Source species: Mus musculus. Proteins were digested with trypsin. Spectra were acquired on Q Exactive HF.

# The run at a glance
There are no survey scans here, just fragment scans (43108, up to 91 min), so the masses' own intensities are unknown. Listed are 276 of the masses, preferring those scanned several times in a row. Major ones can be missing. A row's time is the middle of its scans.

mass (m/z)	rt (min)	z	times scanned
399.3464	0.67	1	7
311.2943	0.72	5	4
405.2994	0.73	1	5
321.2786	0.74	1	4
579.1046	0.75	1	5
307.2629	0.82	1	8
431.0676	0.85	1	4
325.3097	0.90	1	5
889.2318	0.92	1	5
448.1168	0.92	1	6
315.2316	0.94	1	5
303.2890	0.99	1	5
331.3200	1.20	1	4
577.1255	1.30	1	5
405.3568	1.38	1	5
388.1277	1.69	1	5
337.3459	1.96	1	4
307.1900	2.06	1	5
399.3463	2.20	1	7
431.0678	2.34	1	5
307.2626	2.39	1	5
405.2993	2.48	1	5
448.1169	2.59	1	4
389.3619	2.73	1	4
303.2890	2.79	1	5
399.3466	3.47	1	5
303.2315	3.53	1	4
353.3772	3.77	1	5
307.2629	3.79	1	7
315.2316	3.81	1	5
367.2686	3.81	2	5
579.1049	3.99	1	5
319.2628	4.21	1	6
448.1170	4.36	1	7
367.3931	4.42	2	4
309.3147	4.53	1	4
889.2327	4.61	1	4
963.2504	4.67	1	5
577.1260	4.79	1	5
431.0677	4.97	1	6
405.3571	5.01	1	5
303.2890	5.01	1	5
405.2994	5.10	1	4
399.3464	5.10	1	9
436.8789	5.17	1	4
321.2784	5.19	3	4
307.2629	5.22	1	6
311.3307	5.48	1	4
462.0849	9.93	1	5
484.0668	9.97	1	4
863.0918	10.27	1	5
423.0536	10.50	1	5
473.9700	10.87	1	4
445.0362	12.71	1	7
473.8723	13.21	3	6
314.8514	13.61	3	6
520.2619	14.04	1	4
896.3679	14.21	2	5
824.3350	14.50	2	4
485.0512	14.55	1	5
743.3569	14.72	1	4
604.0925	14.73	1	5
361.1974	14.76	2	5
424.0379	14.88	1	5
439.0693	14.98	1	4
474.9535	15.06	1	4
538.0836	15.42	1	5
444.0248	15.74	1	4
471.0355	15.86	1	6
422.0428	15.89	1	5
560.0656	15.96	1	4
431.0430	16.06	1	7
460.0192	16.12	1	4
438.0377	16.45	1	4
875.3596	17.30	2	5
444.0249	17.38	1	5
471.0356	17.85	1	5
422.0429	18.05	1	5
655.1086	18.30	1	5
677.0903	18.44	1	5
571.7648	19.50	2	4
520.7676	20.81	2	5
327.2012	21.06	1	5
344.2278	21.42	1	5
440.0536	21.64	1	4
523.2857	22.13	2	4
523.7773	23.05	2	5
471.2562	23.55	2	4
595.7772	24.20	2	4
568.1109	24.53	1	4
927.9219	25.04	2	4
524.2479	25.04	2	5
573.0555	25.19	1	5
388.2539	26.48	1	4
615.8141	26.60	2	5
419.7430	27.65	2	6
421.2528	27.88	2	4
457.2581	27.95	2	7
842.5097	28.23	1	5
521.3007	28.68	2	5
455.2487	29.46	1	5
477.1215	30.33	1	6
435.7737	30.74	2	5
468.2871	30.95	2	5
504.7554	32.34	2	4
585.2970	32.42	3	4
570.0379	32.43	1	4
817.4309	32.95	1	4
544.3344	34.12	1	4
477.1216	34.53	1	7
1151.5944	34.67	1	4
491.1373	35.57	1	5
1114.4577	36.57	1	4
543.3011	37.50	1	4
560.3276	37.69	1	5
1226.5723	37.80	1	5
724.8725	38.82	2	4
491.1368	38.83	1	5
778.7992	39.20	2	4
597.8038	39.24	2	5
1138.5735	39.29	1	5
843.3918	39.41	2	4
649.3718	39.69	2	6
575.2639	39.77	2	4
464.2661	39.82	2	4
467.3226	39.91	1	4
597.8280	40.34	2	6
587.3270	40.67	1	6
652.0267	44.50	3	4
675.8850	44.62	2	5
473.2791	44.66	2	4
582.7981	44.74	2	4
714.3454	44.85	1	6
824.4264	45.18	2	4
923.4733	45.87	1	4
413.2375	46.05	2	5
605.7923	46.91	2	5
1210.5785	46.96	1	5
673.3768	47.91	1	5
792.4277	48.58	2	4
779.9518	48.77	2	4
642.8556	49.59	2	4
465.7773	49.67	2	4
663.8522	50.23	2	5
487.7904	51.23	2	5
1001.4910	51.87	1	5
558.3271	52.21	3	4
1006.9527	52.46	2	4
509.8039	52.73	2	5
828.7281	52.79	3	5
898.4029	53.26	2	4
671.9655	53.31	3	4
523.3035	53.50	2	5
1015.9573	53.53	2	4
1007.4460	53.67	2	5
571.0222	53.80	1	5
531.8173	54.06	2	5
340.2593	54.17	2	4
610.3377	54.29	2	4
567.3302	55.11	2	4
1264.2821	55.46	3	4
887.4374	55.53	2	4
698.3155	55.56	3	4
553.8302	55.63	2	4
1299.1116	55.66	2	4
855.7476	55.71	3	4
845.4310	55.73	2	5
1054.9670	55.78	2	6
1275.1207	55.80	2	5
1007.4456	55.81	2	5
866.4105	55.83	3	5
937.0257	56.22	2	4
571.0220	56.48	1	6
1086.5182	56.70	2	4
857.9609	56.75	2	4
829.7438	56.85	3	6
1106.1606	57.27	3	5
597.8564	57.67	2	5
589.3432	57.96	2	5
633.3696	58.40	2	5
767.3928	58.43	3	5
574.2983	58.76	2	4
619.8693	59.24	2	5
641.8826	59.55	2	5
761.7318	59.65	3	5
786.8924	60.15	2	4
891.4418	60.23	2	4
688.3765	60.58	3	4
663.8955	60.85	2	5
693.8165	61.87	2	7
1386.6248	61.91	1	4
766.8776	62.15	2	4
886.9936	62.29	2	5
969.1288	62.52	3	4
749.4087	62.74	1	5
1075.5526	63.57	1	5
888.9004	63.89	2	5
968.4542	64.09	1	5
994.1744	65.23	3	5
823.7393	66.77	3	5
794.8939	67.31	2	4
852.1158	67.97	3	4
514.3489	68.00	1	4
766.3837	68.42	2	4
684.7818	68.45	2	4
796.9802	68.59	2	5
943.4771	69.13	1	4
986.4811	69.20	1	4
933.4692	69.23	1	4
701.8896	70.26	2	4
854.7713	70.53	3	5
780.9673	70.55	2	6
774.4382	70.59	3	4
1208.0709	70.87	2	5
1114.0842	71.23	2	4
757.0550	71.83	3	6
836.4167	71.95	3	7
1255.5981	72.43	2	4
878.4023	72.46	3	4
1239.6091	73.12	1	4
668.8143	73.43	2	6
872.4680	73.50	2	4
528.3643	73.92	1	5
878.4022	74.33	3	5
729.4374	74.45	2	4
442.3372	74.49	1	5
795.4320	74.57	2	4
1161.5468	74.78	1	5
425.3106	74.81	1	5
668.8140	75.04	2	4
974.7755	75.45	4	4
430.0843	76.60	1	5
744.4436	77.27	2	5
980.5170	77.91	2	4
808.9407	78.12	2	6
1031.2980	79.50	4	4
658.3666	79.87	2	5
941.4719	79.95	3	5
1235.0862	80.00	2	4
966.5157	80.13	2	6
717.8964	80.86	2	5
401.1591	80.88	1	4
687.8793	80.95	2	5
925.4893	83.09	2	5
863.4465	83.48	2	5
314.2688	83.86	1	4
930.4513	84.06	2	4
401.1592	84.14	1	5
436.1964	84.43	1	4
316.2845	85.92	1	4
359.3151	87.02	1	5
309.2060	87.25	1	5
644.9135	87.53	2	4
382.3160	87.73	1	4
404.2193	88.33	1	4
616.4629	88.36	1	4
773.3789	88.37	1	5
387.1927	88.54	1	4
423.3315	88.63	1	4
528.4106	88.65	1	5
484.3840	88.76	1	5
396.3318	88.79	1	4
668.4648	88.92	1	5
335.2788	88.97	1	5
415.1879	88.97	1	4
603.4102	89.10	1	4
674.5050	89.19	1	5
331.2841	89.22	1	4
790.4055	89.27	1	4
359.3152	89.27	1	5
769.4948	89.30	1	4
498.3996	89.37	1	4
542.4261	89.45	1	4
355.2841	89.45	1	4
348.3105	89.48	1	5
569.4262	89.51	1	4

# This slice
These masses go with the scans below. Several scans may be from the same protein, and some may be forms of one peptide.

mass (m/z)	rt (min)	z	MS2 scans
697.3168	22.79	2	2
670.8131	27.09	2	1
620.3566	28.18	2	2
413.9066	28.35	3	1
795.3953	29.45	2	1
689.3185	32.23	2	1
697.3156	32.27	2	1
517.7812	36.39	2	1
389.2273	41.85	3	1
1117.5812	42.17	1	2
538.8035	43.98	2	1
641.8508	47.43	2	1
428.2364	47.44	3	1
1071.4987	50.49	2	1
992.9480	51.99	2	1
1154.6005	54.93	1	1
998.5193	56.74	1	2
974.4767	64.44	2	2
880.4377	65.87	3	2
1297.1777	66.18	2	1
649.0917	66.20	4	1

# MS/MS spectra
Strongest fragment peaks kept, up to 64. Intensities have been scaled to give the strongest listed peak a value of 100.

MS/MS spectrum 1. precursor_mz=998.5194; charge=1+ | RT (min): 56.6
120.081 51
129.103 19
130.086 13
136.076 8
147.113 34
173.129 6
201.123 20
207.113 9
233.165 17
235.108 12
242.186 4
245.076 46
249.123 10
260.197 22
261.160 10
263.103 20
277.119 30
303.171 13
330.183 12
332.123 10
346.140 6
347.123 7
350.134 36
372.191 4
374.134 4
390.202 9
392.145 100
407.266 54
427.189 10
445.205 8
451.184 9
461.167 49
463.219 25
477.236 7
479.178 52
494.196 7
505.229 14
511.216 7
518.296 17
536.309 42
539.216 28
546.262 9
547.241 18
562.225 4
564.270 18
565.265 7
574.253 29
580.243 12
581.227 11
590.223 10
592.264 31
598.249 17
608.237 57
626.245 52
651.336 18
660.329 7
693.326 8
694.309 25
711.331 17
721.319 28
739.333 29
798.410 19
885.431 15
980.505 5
Sequence: ISFDEFIK [high, 99%]
Protein: Plastin-2 (Lcp1, Q61233)
What each peak is: FDE internal 392.15, y(3) 407.27, SFDE internal 479.18, immonium F 120.08, y(4) 536.31, SFD internal 350.13, y(1) 147.11, b(5) 592.26, b(5)-H2O 574.25, b(6) 739.33, b(6)-H2O 721.32, FDEF internal 539.22, b(4) 463.22, y(2) 260.20, b(2) 201.12, y(1)-H2O 129.10, y(6) 798.41, y(5) 651.34, a(5) 564.27, a(6) 711.33, y(4)-H2O 518.30, y(7) 885.43, DEFI internal 505.23, SFD-H2O internal 332.12, EFI internal 390.20, b(4)-H2O 445.21, a(2) 173.13, precursor-H2O 980.51, FDE-H2O internal 374.13, EFI-H2O internal 372.19, y(2)-H2O 242.19

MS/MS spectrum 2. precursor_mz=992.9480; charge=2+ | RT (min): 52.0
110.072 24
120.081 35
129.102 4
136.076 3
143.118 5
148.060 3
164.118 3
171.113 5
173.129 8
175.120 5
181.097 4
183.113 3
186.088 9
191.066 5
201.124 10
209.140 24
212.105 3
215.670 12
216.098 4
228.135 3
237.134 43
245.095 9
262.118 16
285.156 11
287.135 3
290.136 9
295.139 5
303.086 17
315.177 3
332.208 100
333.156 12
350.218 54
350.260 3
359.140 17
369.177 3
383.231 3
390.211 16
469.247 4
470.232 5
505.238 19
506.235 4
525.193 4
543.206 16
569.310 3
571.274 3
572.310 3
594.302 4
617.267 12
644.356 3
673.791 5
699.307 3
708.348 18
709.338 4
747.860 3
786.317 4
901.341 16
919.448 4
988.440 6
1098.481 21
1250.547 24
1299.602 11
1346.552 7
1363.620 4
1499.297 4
Sequence: HVIPM[+15.9949]NPNTDDLFNAVGD [fairly high, 90%]
Protein: Plastin-2 (Lcp1, Q61233)
What each peak is: b(3)-H2O 332.21, b(3) 350.22, b(2) 237.13, immonium F 120.08, a(2) 209.14, b(11) 1250.55, immonium H 110.07, b(6) 708.35, PM[+15.9949]N internal 359.14, PNTDD internal 543.21, FN internal 262.12, FNA internal 333.16, b(11)-NH3 2+ 617.27, NAV internal 285.16, PM[+15.9949] internal 245.10, y(3) 290.14, NA internal 186.09, AV-CO internal 143.12, y(2) 191.07, AV internal 171.11, b(12) 1363.62, b(5) 594.30, NT internal 216.10, b(8) 919.45, AVG internal 228.14

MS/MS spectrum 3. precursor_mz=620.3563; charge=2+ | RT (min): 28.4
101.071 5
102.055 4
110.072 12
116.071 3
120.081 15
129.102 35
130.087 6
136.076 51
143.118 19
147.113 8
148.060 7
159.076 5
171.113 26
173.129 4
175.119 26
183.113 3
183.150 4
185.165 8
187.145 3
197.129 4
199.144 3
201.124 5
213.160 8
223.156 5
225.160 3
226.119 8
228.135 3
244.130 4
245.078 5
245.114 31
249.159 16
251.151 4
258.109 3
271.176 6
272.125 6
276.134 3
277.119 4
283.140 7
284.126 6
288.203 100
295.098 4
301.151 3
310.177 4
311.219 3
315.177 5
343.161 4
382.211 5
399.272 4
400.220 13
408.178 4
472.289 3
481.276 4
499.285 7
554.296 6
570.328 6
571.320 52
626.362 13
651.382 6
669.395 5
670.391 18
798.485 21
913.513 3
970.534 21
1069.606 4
Sequence: VAVGDKVPADLR [medium, 65%]; or VAVGDKVPADIR [very low, 35%]
Protein: Sarcoplasmic/endoplasmic reticulum calcium ATPase 3 (Atp2a3, Q64518) (or a close relative)
What each peak is, assuming the first: y(2) 288.20, y(5) 571.32, b(2) 171.11, y(1) 175.12, y(7) 798.49, y(9) 970.53, a(2) 143.12, y(6) 670.39, VGDK internal 400.22, y(2)-NH3 271.18, b(7)-H2O 651.38, b(6) 570.33, VGD internal 272.13, PAD internal 284.13, y(5)-NH3 554.30, b(7) 669.40, DK internal 244.13, y(10) 1069.61, VP internal 197.13, AVGD internal 343.16, GDK internal 301.15, y(8) 913.51, AVG internal 228.14

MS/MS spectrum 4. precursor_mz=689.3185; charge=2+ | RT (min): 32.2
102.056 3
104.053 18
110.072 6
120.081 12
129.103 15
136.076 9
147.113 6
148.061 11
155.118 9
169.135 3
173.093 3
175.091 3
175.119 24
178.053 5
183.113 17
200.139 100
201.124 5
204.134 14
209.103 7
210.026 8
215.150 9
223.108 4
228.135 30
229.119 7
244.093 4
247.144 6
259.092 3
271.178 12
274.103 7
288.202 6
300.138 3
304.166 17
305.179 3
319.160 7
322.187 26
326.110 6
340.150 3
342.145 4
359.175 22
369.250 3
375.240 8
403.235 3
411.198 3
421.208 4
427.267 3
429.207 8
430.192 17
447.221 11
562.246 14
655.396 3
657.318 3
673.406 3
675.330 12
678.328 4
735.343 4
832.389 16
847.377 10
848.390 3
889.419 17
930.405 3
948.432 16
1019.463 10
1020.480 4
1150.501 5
Sequence: NLMATGDLDQDGK [high, 99%]
Protein: Plastin-2 (Lcp1, Q61233)
What each peak is: a(2) 200.14, b(2) 228.14, b(3) 359.18, immonium M 104.05, y(4)-NH3 430.19, y(9) 948.43, y(1)-H2O 129.10, y(2) 204.13, y(5) 562.25, y(6) 675.33, y(4) 447.22, y(8) 847.38, y(10) 1019.46, y(4)-H2O 429.21, y(3) 319.16, TGD internal 274.10, DL internal 229.12, y(1) 147.11, DL-CO internal 201.12, y(11) 1150.50, DQ internal 244.09, b(3)-NH3 342.15, AT internal 173.09, y(6)-H2O 657.32, y(9)-H2O 930.41

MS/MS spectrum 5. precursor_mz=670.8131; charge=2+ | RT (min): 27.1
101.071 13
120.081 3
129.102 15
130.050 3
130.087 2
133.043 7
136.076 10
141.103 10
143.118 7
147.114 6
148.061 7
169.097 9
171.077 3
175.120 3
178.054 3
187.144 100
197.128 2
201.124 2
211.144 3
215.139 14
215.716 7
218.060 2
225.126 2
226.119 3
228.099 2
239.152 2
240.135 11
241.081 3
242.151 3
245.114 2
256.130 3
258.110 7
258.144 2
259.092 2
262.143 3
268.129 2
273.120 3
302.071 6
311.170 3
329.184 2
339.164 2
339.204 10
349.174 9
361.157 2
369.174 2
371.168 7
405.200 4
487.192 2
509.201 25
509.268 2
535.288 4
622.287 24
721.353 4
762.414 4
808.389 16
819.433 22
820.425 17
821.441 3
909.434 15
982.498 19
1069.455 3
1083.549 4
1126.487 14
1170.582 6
Sequence: TLGC[+57.0215]TSVIC[+57.0215]SDK [high, 99%]
Protein: Sarcoplasmic/endoplasmic reticulum calcium ATPase 3 (Atp2a3, Q64518) (or a close relative)
What each peak is: a(2) 187.14, y(4) 509.20, y(5) 622.29, y(7) 808.39, y(8) 909.43, y(1)-H2O 129.10, b(2) 215.14, y(10) 1126.49, y(3) 349.17, immonium C(cam) 133.04, y(1) 147.11, y(6) 721.35, y(9) 1069.46, y(2) 262.14, b(2)-H2O 197.13, GC[+57.0215] internal 218.06, IC[+57.0215]S internal 361.16, y(2)-NH3 245.11, y(1)-NH3 130.09

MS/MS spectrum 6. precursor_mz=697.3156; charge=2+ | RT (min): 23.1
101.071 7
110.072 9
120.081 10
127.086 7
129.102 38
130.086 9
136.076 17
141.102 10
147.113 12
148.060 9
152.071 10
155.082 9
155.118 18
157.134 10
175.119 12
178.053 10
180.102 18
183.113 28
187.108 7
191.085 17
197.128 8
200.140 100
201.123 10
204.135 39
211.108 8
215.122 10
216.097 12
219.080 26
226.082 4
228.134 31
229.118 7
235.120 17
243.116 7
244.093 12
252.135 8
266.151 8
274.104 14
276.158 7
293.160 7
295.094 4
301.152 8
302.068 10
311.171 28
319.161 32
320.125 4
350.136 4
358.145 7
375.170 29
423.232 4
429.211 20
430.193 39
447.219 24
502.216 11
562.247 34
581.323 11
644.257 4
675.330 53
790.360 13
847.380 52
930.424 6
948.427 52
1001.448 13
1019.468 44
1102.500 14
Compared with scan 4, this peptide measures about 15.99 Da heavier. The peaks in common include scan 4's y(2), y(3), y(4), y(5), y(6), y(8), y(9) and y(10). Shifted by that mass: that scan's b(3) to 375.17.
Sequence: NLM[+15.9949]ATGDLDQDGK [high, 99%]
Protein: Plastin-2 (Lcp1, Q61233)
What each peak is: a(2) 200.14, y(6) 675.33, y(8) 847.38, y(9) 948.43, y(10) 1019.47, y(2) 204.14, y(4)-NH3 430.19, y(1)-H2O 129.10, y(5) 562.25, y(3) 319.16, b(2) 228.13, b(3) 375.17, b(3)-CH4SO 311.17, M[+15.9949]A internal 219.08, y(4) 447.22, y(4)-H2O 429.21, M[+15.9949]A-CO internal 191.09, TGD internal 274.10, y(11)-CH4SO 1102.50, y(10)-H2O 1001.45, y(7) 790.36, DQ-CO internal 216.10, DQ internal 244.09, y(1) 147.11, DL-CO internal 201.12, y(1)-NH3 130.09, b(2)-NH3 211.11, y(3)-H2O 301.15, DL internal 229.12, b(3)-NH3 358.15, immonium Q 101.07, y(2)-NH3 187.11, y(9)-H2O 930.42, M[+15.9949]AT internal 320.13

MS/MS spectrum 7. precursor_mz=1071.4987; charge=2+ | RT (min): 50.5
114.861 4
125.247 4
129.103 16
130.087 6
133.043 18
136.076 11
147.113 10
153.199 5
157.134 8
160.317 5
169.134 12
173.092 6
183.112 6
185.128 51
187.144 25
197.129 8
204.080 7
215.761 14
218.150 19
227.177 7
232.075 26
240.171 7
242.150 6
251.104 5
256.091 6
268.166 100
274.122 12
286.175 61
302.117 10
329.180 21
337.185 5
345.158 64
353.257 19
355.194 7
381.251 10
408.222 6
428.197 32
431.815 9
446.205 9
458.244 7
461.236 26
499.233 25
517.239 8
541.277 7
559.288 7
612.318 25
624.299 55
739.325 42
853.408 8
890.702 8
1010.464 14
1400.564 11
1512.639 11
Sequence: LATIC[+57.0215]ALC[+57.0215]NDSALDYNEAK [high, 99%]
Protein: Sarcoplasmic/endoplasmic reticulum calcium ATPase 3 (Atp2a3, Q64518) (or a close relative)
What each peak is: b(3)-H2O 268.17, IC[+57.0215]A internal 345.16, b(3) 286.18, y(5) 624.30, b(2) 185.13, y(6) 739.33, C[+57.0215]A internal 232.08, y(4) 461.24, b(6)-H2O 612.32, y(3)-H2O 329.18, y(2) 218.15, immonium C(cam) 133.04, y(1)-H2O 129.10, y(9) 1010.46, IC[+57.0215] internal 274.12, immonium Y 136.08, y(1) 147.11, b(4)-H2O 381.25, ATIC[+57.0215] internal 446.21, a(2) 157.13, b(5)-H2O 541.28, b(5) 559.29, C[+57.0215]A-CO internal 204.08, IC[+57.0215]AL internal 458.24, AT internal 173.09, y(1)-NH3 130.09

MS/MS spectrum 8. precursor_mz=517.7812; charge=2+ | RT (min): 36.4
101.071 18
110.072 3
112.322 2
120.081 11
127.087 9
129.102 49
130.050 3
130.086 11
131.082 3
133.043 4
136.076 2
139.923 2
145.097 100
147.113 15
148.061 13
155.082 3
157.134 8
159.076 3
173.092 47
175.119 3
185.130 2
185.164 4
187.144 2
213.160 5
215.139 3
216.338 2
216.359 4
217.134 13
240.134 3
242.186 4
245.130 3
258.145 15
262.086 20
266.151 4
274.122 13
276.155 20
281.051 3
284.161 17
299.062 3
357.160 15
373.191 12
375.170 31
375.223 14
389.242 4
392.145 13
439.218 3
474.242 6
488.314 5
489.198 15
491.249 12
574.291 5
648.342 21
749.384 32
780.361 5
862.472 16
Sequence: TALTC[+57.0215]LVEK [high, 99%]
Protein: Sarcoplasmic/endoplasmic reticulum calcium ATPase 3 (Atp2a3, Q64518) (or a close relative)
What each peak is: a(2) 145.10, y(1)-H2O 129.10, b(2) 173.09, y(6) 749.38, LTC[+57.0215] internal 375.17, y(5) 648.34, TC[+57.0215] internal 262.09, y(2) 276.16, y(7) 862.47, LTC[+57.0215]-H2O internal 357.16, y(2)-H2O 258.15, y(1) 147.11, y(3) 375.22, C[+57.0215]L internal 274.12, C[+57.0215]LV internal 373.19, y(1)-NH3 130.09, AL-CO internal 157.13, TC[+57.0215]LV internal 474.24, LV internal 213.16, y(4) 488.31, immonium C(cam) 133.04, LV-CO internal 185.16, b(2)-H2O 155.08, LT internal 215.14, LT-CO internal 187.14, AL internal 185.13

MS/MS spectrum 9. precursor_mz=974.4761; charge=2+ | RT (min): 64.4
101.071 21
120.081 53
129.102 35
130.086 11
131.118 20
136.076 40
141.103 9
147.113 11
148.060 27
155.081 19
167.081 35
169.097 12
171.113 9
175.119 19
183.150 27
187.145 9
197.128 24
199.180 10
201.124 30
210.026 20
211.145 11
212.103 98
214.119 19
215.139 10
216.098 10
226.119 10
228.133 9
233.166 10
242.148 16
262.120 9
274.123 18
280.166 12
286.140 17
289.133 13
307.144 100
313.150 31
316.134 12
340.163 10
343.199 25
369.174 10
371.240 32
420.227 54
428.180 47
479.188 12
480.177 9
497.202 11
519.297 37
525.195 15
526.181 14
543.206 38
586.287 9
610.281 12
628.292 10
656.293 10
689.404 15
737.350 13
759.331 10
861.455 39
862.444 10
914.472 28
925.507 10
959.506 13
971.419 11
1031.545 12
Sequence: PNTDDLFNAVGDGIVLC[+57.0215]K [high, 99%]
Protein: Plastin-2 (Lcp1, Q61233)
What each peak is: y(2) 307.14, b(2) 212.10, y(3) 420.23, immonium F 120.08, b(4) 428.18, y(8) 861.46, b(5) 543.21, y(4) 519.30, y(1)-H2O 129.10, b(3) 313.15, LC[+57.0215] internal 274.12, DGI internal 286.14, b(5)-H2O 525.20, y(6) 689.40, b(5)-NH3 526.18, y(2)-H2O 289.13, y(10) 1031.55, y(1) 147.11, b(9)-NH3 971.42, y(1)-NH3 130.09, NT internal 216.10, b(6) 656.29, a(6) 628.29, AV internal 171.11, FN internal 262.12, AVG internal 228.13

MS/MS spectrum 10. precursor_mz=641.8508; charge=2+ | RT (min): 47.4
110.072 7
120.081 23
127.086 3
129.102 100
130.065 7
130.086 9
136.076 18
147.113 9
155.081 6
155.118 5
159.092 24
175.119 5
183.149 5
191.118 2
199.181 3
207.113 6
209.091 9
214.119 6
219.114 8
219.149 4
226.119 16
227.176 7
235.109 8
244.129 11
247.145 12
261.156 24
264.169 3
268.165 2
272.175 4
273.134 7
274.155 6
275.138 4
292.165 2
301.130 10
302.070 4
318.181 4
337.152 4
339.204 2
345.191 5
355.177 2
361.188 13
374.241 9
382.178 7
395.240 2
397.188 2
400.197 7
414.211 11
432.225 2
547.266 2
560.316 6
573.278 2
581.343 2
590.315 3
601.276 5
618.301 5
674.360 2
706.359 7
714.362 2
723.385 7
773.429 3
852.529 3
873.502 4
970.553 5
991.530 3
Sequence: KYAFVNWINK [high, 99%]
Protein: Plastin-2 (Lcp1, Q61233) (or a close relative)
What each peak is: y(1)-H2O 129.10, y(2) 261.16, immonium W 159.09, immonium F 120.08, immonium Y 136.08, FVN internal 361.19, y(2)-NH3 244.13, NWI internal 414.21, y(1) 147.11, y(1)-NH3 130.09, y(3) 374.24, VNW internal 400.20, b(6) 723.39, b(6)-NH3 706.36, YAF internal 382.18, y(4) 560.32, b(2)-H2O 274.16, b(3)-H2O 345.19, AFV internal 318.18, b(2)-NH3 275.14, a(2) 264.17, y(8) 991.53, y(6) 773.43, AFVN internal 432.23, y(5) 674.36, FVNW internal 547.27, b(2) 292.17

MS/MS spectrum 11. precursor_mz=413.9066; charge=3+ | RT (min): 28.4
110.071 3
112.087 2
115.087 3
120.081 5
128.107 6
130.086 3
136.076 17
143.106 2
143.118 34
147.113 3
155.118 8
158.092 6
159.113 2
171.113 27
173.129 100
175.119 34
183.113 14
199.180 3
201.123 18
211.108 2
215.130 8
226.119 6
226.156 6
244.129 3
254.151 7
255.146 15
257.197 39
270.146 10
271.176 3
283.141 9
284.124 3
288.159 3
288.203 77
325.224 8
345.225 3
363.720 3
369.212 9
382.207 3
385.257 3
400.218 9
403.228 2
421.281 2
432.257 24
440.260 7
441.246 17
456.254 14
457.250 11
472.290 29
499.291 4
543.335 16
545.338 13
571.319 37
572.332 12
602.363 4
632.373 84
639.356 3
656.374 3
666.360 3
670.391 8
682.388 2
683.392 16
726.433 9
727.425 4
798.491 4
Sequence: VAVGDKVPADLR [medium, 65%]; or VAVGDKVPADIR [very low, 35%]
Protein: Sarcoplasmic/endoplasmic reticulum calcium ATPase 3 (Atp2a3, Q64518) (or a close relative)
What each peak is, assuming the first: y(2) 288.20, y(5) 571.32, a(2) 143.12, y(1) 175.12, b(2) 171.11, y(4)-H2O 456.25, y(8) 2+ 457.25, VGDK internal 400.22, KVP internal 325.22, y(6) 670.39, y(1)-NH3 158.09, y(7) 798.49, y(2)-NH3 271.18, PAD internal 284.12, y(3) 403.23, immonium R-NH3 112.09

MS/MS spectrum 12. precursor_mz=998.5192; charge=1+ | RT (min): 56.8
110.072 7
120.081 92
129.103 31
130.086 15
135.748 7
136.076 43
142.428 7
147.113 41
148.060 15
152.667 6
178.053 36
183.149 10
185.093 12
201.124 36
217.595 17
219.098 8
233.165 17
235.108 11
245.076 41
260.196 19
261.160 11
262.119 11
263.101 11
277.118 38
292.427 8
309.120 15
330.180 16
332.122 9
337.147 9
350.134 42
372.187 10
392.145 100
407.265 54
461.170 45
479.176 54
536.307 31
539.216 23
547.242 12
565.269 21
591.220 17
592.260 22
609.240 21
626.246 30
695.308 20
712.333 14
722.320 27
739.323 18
The same precursor as scan 1 and at about the same time. Shared peaks include that scan's b(2), b(5), b(6), y(1), y(2), y(3) and y(4).
Sequence: ISFDEFIK [high, 99%]
Protein: Plastin-2 (Lcp1, Q61233)
What each peak is: FDE internal 392.15, immonium F 120.08, SFDE internal 479.18, y(3) 407.27, SFD internal 350.13, y(1) 147.11, b(2) 201.12, y(1)-H2O 129.10, y(4) 536.31, FDEF internal 539.22, b(5) 592.26, y(2) 260.20, b(6) 739.32, SFD-H2O internal 332.12

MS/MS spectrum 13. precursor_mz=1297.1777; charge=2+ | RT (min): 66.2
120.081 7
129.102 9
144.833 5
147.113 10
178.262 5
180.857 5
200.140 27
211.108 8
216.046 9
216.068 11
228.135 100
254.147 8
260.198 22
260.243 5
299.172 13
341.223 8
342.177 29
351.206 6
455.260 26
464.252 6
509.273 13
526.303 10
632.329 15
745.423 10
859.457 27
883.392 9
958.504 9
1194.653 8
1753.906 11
Sequence: NLNLALNSASAIGC[+57.0215]HVVNIGAEDLK [high, 99%]
Protein: Plastin-2 (Lcp1, Q61233)
What each peak is: b(2) 228.14, b(3) 342.18, y(8) 859.46, a(2) 200.14, b(4) 455.26, y(2) 260.20, y(6) 632.33, NLA internal 299.17, b(5)-NH3 509.27, y(17) 1753.91, y(1) 147.11, b(5) 526.30, y(7) 745.42, y(9) 958.50, y(1)-H2O 129.10, y(11) 1194.65, LNL internal 341.22, b(2)-NH3 211.11

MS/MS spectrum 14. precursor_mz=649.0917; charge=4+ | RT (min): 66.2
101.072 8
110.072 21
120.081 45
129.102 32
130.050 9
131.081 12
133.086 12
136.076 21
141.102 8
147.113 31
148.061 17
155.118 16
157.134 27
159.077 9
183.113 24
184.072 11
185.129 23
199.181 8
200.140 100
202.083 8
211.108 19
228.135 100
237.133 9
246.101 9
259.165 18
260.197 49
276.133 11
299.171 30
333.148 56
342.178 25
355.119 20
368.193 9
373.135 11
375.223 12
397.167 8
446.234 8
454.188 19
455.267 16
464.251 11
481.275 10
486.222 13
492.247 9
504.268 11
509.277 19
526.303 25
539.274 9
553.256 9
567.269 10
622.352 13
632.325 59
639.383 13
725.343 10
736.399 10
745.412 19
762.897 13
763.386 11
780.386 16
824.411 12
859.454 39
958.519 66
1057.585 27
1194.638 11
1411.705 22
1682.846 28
Same neutral mass as scan 13, at another charge and at about the same time. Shared peaks include that scan's b(5), y(1), y(2), y(6), y(7), y(8), y(9) and y(11).
Sequence: NLNLALNSASAIGC[+57.0215]HVVNIGAEDLK [high, 99%]
Protein: Plastin-2 (Lcp1, Q61233)
What each peak is: a(2) 200.14, b(2) 228.14, y(9) 958.52, y(6) 632.33, y(2) 260.20, y(8) 859.45, y(1)-H2O 129.10, y(1) 147.11, NLA internal 299.17, y(16) 1682.85, LA-CO internal 157.13, y(10) 1057.59, b(3) 342.18, b(5) 526.30, LA internal 185.13, y(13) 1411.71, immonium H 110.07, GC[+57.0215]H internal 355.12, b(5)-NH3 509.28, b(2)-NH3 211.11, GC[+57.0215]HV internal 454.19, y(7) 745.41, b(4) 455.27, y(14) 2+ 762.90, b(6) 639.38, b(6)-NH3 622.35, y(3) 375.22, SA-CO internal 131.08, y(11) 1194.64, GAED internal 373.14, y(4) 504.27, NS-H2O internal 184.07, b(7)-NH3 736.40, SA internal 159.08, HV internal 237.13, C[+57.0215]HV internal 397.17, NS internal 202.08

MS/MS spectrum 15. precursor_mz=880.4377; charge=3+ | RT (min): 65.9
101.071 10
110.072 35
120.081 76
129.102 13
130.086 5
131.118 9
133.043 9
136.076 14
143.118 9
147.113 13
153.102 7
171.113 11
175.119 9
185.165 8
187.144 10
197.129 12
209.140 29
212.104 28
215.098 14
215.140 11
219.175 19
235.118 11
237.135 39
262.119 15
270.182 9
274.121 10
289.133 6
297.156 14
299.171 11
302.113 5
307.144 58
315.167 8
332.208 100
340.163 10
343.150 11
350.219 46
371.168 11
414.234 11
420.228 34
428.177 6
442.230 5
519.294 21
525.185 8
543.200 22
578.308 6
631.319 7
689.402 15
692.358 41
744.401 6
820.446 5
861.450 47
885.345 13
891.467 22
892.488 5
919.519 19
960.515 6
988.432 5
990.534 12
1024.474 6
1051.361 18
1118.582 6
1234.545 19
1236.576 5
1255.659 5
Compared with scan 9, this peptide measures about 691.35 Da heavier. Shared peaks include scan 9's y(1), y(2), y(3), y(4), y(6) and y(8). Moved by the same mass: scan 9's b(5) to 1234.55 (b(11) here).
Sequence: HVIPMNPNTDDLFNAVGDGIVLC[+57.0215]K [high, 99%]
Protein: Plastin-2 (Lcp1, Q61233)
What each peak is: b(3)-H2O 332.21, immonium F 120.08, y(2) 307.14, y(8) 861.45, b(3) 350.22, b(6) 692.36, b(2) 237.14, immonium H 110.07, y(3) 420.23, a(2) 209.14, NP internal 212.10, y(4) 519.29, b(11) 1234.55, FN internal 262.12, y(6) 689.40, y(1) 147.11, y(1)-H2O 129.10, AV internal 171.11, LC[+57.0215] internal 274.12, GIV internal 270.18, immonium C(cam) 133.04, AV-CO internal 143.12, y(9) 960.52, PNTD internal 428.18, b(5) 578.31, y(2)-H2O 289.13, y(1)-NH3 130.09

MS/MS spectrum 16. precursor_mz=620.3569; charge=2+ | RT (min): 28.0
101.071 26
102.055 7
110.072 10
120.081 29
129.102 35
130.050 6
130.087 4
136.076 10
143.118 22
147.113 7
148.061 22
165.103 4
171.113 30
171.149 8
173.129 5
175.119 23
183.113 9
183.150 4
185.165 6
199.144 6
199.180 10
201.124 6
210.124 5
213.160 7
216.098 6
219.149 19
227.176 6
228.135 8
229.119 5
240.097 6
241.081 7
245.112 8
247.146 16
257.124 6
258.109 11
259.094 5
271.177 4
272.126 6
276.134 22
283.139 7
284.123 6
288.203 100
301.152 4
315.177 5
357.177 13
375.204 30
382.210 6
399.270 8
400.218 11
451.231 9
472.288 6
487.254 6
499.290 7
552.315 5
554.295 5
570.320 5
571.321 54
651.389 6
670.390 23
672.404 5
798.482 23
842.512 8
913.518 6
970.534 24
Sequence: VAVGDKVPADLR [medium, 65%]; or VAVGDKVPADIR [very low, 35%]
Protein: Sarcoplasmic/endoplasmic reticulum calcium ATPase 3 (Atp2a3, Q64518) (or a close relative)
What each peak is, assuming the first: y(2) 288.20, y(5) 571.32, b(2) 171.11, y(9) 970.53, y(1) 175.12, y(7) 798.48, y(6) 670.39, a(2) 143.12, VGDK internal 400.22, AVG internal 228.14, DL-CO internal 201.12, VGD internal 272.13, y(8) 913.52, b(7)-H2O 651.39, PAD internal 284.12, y(5)-NH3 554.30, b(6)-H2O 552.32, b(6) 570.32, DL internal 229.12, y(2)-NH3 271.18, GDK internal 301.15

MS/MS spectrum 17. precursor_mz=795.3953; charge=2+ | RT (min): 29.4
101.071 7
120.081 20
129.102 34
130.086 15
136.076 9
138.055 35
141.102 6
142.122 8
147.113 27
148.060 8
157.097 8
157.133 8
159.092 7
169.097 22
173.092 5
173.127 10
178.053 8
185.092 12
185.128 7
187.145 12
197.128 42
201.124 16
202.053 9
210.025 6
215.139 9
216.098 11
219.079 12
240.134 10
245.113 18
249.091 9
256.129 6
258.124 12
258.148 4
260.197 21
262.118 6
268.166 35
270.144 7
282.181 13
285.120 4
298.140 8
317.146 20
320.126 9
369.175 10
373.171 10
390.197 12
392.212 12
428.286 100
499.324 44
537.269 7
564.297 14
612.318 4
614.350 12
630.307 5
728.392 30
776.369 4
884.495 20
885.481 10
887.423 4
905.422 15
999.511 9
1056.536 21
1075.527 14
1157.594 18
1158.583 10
Sequence: ITAM[+15.9949]TGDGVNDAPALK [high, 99%]
Protein: Sarcoplasmic/endoplasmic reticulum calcium ATPase 3 (Atp2a3, Q64518) (or a close relative)
What each peak is: y(4) 428.29, y(5) 499.32, b(2)-H2O 197.13, b(3)-H2O 268.17, y(1)-H2O 129.10, y(7) 728.39, y(1) 147.11, AP internal 169.10, y(11) 1056.54, y(2) 260.20, y(1)-NH3 130.09, PAL internal 282.18, a(2) 187.15, AM[+15.9949] internal 219.08, y(6) 614.35, APA internal 240.13, y(10) 999.51, b(2) 215.14, M[+15.9949]T internal 249.09, TAM[+15.9949] internal 320.13, AL-CO internal 157.13, GV internal 157.10, AL internal 185.13, AP-CO internal 141.10, TA internal 173.09

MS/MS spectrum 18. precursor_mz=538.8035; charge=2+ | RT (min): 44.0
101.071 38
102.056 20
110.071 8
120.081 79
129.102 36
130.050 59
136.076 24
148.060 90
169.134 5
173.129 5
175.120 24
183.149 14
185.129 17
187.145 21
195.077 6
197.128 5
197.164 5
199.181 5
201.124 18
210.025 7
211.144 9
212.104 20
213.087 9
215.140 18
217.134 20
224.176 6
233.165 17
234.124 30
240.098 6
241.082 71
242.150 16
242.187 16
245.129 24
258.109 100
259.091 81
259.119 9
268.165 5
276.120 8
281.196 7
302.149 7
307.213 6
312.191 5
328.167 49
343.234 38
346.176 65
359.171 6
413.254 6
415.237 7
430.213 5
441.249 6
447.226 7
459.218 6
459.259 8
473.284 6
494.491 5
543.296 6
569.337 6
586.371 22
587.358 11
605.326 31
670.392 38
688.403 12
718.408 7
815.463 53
Sequence: KLTPFTIQE [high, 99%]
Protein: Plastin-2 (Lcp1, Q61233)
What each peak is: y(2)-H2O 258.11, y(1) 148.06, y(2)-NH3 259.09, immonium F 120.08, TPF internal 346.18, y(1)-H2O 130.05, TPF-H2O internal 328.17, b(3) 343.23, b(6)-H2O 670.39, immonium Q 101.07, immonium E 102.06, b(2) 242.19, b(6) 688.40, b(5) 587.36, y(2) 276.12, LTPF internal 459.26, TPFT internal 447.23, b(2)-H2O 224.18, LTP internal 312.19

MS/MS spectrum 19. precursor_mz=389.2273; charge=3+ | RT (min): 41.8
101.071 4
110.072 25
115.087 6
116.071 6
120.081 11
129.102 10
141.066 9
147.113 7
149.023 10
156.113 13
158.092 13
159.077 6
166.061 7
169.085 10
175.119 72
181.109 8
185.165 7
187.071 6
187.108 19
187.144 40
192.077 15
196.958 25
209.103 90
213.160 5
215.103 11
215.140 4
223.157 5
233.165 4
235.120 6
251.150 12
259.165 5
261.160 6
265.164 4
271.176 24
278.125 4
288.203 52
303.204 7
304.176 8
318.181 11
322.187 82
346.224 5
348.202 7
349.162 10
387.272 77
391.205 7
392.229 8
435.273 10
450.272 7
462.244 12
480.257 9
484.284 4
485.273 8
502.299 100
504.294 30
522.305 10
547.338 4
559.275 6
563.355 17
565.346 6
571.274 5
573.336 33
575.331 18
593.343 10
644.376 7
Sequence: AHLLSAADVLR [high, 99%]
Protein: Sarcoplasmic/endoplasmic reticulum calcium ATPase 3 (Atp2a3, Q64518)
What each peak is: y(4) 502.30, b(2) 209.10, b(3) 322.19, y(3) 387.27, y(1) 175.12, y(2) 288.20, y(5) 573.34, b(5)-H2O 504.29, immonium H 110.07, y(2)-NH3 271.18, DV-CO internal 187.11, b(6)-H2O 575.33, y(1)-NH3 158.09, HL internal 251.15, DV internal 215.10, b(4) 435.27, b(5) 522.31, b(6) 593.34, SA-H2O internal 141.07, y(4)-NH3 485.27, a(2) 181.11, b(3)-H2O 304.18, y(6) 644.38, VL-CO internal 185.17, a(6) 565.35, SA internal 159.08, AD internal 187.07, HL-CO internal 223.16, VL internal 213.16, y(4)-H2O 484.28

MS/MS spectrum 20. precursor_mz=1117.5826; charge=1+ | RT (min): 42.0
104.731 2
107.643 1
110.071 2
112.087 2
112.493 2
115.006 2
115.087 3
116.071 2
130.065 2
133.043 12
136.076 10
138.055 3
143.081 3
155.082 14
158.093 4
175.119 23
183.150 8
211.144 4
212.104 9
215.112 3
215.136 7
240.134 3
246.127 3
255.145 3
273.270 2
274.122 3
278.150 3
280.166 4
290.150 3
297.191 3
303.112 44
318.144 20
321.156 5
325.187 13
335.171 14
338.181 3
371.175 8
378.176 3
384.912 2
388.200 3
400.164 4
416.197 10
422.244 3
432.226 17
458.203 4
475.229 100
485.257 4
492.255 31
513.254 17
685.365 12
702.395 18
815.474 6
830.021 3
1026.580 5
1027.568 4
Sequence: AAC[+57.0215]LPLPGYR [high, 99%]
Protein: Plastin-2 (Lcp1, Q61233)
What each peak is: b(3) 303.11, y(4) 492.26, y(1) 175.12, PGY internal 318.14, y(6) 702.40, b(5) 513.25, immonium C(cam) 133.04, y(6)-NH3 685.37, b(4) 416.20, immonium Y 136.08, C[+57.0215]LP internal 371.18, y(7) 815.47, a(5) 485.26, a(2) 115.09, a(4) 388.20, y(2) 338.18, b(2) 143.08, immonium R-NH3 112.09

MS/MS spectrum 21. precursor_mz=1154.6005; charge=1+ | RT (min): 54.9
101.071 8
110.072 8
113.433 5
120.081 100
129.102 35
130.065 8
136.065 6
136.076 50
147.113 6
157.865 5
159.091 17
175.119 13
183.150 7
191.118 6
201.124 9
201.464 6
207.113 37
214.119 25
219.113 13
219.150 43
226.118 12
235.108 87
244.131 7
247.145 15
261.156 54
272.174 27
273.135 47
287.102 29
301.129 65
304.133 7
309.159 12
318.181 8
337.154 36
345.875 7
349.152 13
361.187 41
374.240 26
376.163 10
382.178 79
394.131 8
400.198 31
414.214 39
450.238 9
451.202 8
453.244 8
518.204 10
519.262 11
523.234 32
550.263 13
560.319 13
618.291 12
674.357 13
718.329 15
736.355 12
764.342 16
Against scan 10, this peptide measures about 128.09 Da lighter. The peaks in common include that scan's y(1), y(2), y(3), y(4) and y(5).
Sequence: YAFVNWINK [high, 99%]
Protein: Plastin-2 (Lcp1, Q61233) (or a close relative)
What each peak is: immonium F 120.08, b(2) 235.11, b(3) 382.18, NW internal 301.13, y(2) 261.16, immonium Y 136.08, NW-CO internal 273.14, FV-CO internal 219.15, FVN internal 361.19, NWI internal 414.21, a(2) 207.11, y(1)-H2O 129.10, VNW internal 400.20, y(3) 374.24, VN internal 214.12, immonium W 159.09, b(6)-NH3 764.34, FV internal 247.15, AF internal 219.11, y(5) 674.36, y(4) 560.32, AFV internal 318.18, y(1) 147.11, AF-CO internal 191.12

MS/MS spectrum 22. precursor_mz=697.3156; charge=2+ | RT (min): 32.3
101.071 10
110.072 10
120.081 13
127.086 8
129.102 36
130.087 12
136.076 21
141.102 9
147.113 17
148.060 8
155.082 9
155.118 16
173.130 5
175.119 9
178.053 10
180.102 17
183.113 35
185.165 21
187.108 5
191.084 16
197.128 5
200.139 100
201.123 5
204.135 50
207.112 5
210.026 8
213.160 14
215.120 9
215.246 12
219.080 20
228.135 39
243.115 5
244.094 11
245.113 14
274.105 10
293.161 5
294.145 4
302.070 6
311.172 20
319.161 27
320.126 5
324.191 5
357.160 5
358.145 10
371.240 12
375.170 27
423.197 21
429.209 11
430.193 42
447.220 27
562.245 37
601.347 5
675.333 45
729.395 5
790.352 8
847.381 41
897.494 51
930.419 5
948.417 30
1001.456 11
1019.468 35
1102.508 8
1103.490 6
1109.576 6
The same precursor as scan 6, but 9 min later. Shared peaks include scan 6's y(3), y(4), y(5), y(6), y(7), y(8), y(9) and y(10).
Sequence: NLM[+15.9949]ATGDLDQDGK [high, 99%]
Protein: Plastin-2 (Lcp1, Q61233)
What each peak is: a(2) 200.14, y(2) 204.14, y(6) 675.33, y(4)-NH3 430.19, y(8) 847.38, b(2) 228.14, y(5) 562.25, y(1)-H2O 129.10, y(10) 1019.47, y(9) 948.42, y(3) 319.16, y(4) 447.22, b(3) 375.17, M[+15.9949]A internal 219.08, b(3)-CH4SO 311.17, y(1) 147.11, M[+15.9949]A-CO internal 191.08, y(1)-NH3 130.09, y(4)-H2O 429.21, DQ internal 244.09, y(10)-H2O 1001.46, immonium Q 101.07, b(3)-NH3 358.15, TGD internal 274.11, y(11)-CH4SO 1102.51, y(7) 790.35, b(3)-H2O 357.16, y(9)-H2O 930.42, M[+15.9949]AT internal 320.13, y(2)-NH3 187.11

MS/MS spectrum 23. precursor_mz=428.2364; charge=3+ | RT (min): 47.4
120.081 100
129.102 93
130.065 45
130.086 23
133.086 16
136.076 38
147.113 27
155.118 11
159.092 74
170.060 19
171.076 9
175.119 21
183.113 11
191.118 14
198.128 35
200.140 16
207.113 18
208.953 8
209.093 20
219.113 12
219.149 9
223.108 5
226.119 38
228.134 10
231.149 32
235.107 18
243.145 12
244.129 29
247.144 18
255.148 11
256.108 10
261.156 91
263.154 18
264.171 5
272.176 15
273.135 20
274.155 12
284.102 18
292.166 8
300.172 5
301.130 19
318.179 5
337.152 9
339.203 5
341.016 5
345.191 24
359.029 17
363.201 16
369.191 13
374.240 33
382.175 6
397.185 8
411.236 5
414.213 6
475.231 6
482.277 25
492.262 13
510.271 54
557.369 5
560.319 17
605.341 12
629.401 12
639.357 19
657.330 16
The same neutral mass as scan 10, at another charge and at about the same time. Shared peaks include that scan's b(2), y(1), y(2), y(3) and y(4).
Sequence: KYAFVNWINK [high, 99%]
Protein: Plastin-2 (Lcp1, Q61233) (or a close relative)
What each peak is: immonium F 120.08, y(1)-H2O 129.10, y(2) 261.16, immonium W 159.09, b(4) 510.27, immonium Y 136.08, y(3) 374.24, y(2)-NH3 244.13, y(1) 147.11, a(4) 482.28, b(3)-H2O 345.19, y(1)-NH3 130.09, NW-CO internal 273.14, NW internal 301.13, FV internal 247.14, YA-CO internal 207.11, YA internal 235.11, y(4) 560.32, IN-CO internal 200.14, b(3) 363.20, y(5)-NH3 657.33, WI-CO internal 272.18, AF-CO internal 191.12, b(4)-H2O 492.26, b(2)-H2O 274.16, y(2)-H2O 243.15, AF internal 219.11, IN internal 228.13, FV-CO internal 219.15, b(2) 292.17, YAF internal 382.18, NWI internal 414.21, a(2) 264.17, AFV internal 318.18, WI internal 300.17

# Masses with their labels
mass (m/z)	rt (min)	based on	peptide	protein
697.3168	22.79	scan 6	NLM[+15.9949]ATGDLDQDGK	Lcp1
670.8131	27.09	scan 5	TLGC[+57.0215]TSVIC[+57.0215]SDK	Atp2a3 (or a close relative)
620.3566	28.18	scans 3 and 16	VAVGDKVPADLR (I or L uncertain)	Atp2a3 (or a close relative)
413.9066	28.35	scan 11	VAVGDKVPADLR (I or L uncertain)	Atp2a3 (or a close relative)
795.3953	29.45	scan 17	ITAM[+15.9949]TGDGVNDAPALK	Atp2a3 (or a close relative)
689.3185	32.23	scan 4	NLMATGDLDQDGK	Lcp1
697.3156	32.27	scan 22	NLM[+15.9949]ATGDLDQDGK	Lcp1
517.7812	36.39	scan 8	TALTC[+57.0215]LVEK	Atp2a3 (or a close relative)
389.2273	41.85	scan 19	AHLLSAADVLR	Atp2a3
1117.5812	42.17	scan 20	AAC[+57.0215]LPLPGYR	Lcp1
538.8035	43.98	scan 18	KLTPFTIQE	Lcp1
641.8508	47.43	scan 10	KYAFVNWINK	Lcp1 (or a close relative)
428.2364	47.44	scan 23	KYAFVNWINK	Lcp1 (or a close relative)
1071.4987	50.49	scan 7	LATIC[+57.0215]ALC[+57.0215]NDSALDYNEAK	Atp2a3 (or a close relative)
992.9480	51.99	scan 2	HVIPM[+15.9949]NPNTDDLFNAVGD	Lcp1
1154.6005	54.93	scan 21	YAFVNWINK	Lcp1 (or a close relative)
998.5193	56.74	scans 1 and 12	ISFDEFIK	Lcp1
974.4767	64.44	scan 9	PNTDDLFNAVGDGIVLC[+57.0215]K	Lcp1
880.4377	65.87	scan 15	HVIPMNPNTDDLFNAVGDGIVLC[+57.0215]K	Lcp1
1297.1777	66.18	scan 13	NLNLALNSASAIGC[+57.0215]HVVNIGAEDLK	Lcp1
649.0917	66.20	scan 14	NLNLALNSASAIGC[+57.0215]HVVNIGAEDLK	Lcp1

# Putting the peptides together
- Scans 1, 2, 4, 6, 9, 10, 12, 13, 14, 15, 18, 20, 21, 22 and 23: 10 peptides of Plastin-2 (Lcp1, Q61233). These scans cover residues 40-49, 56-76, 123-132, 142-165 and 184-217 of its 627 residues. 2 of the peptides could also come from a close relative.
- Scans 3, 5, 7, 8, 11, 16, 17 and 19: 6 peptides of Sarcoplasmic/endoplasmic reticulum calcium ATPase 3 (Atp2a3, Q64518). These scans cover residues 4-14, 153-164, 341-352, 413-431, 443-451 and 697-712 of its 999 residues. 5 of the peptides could also come from a close relative.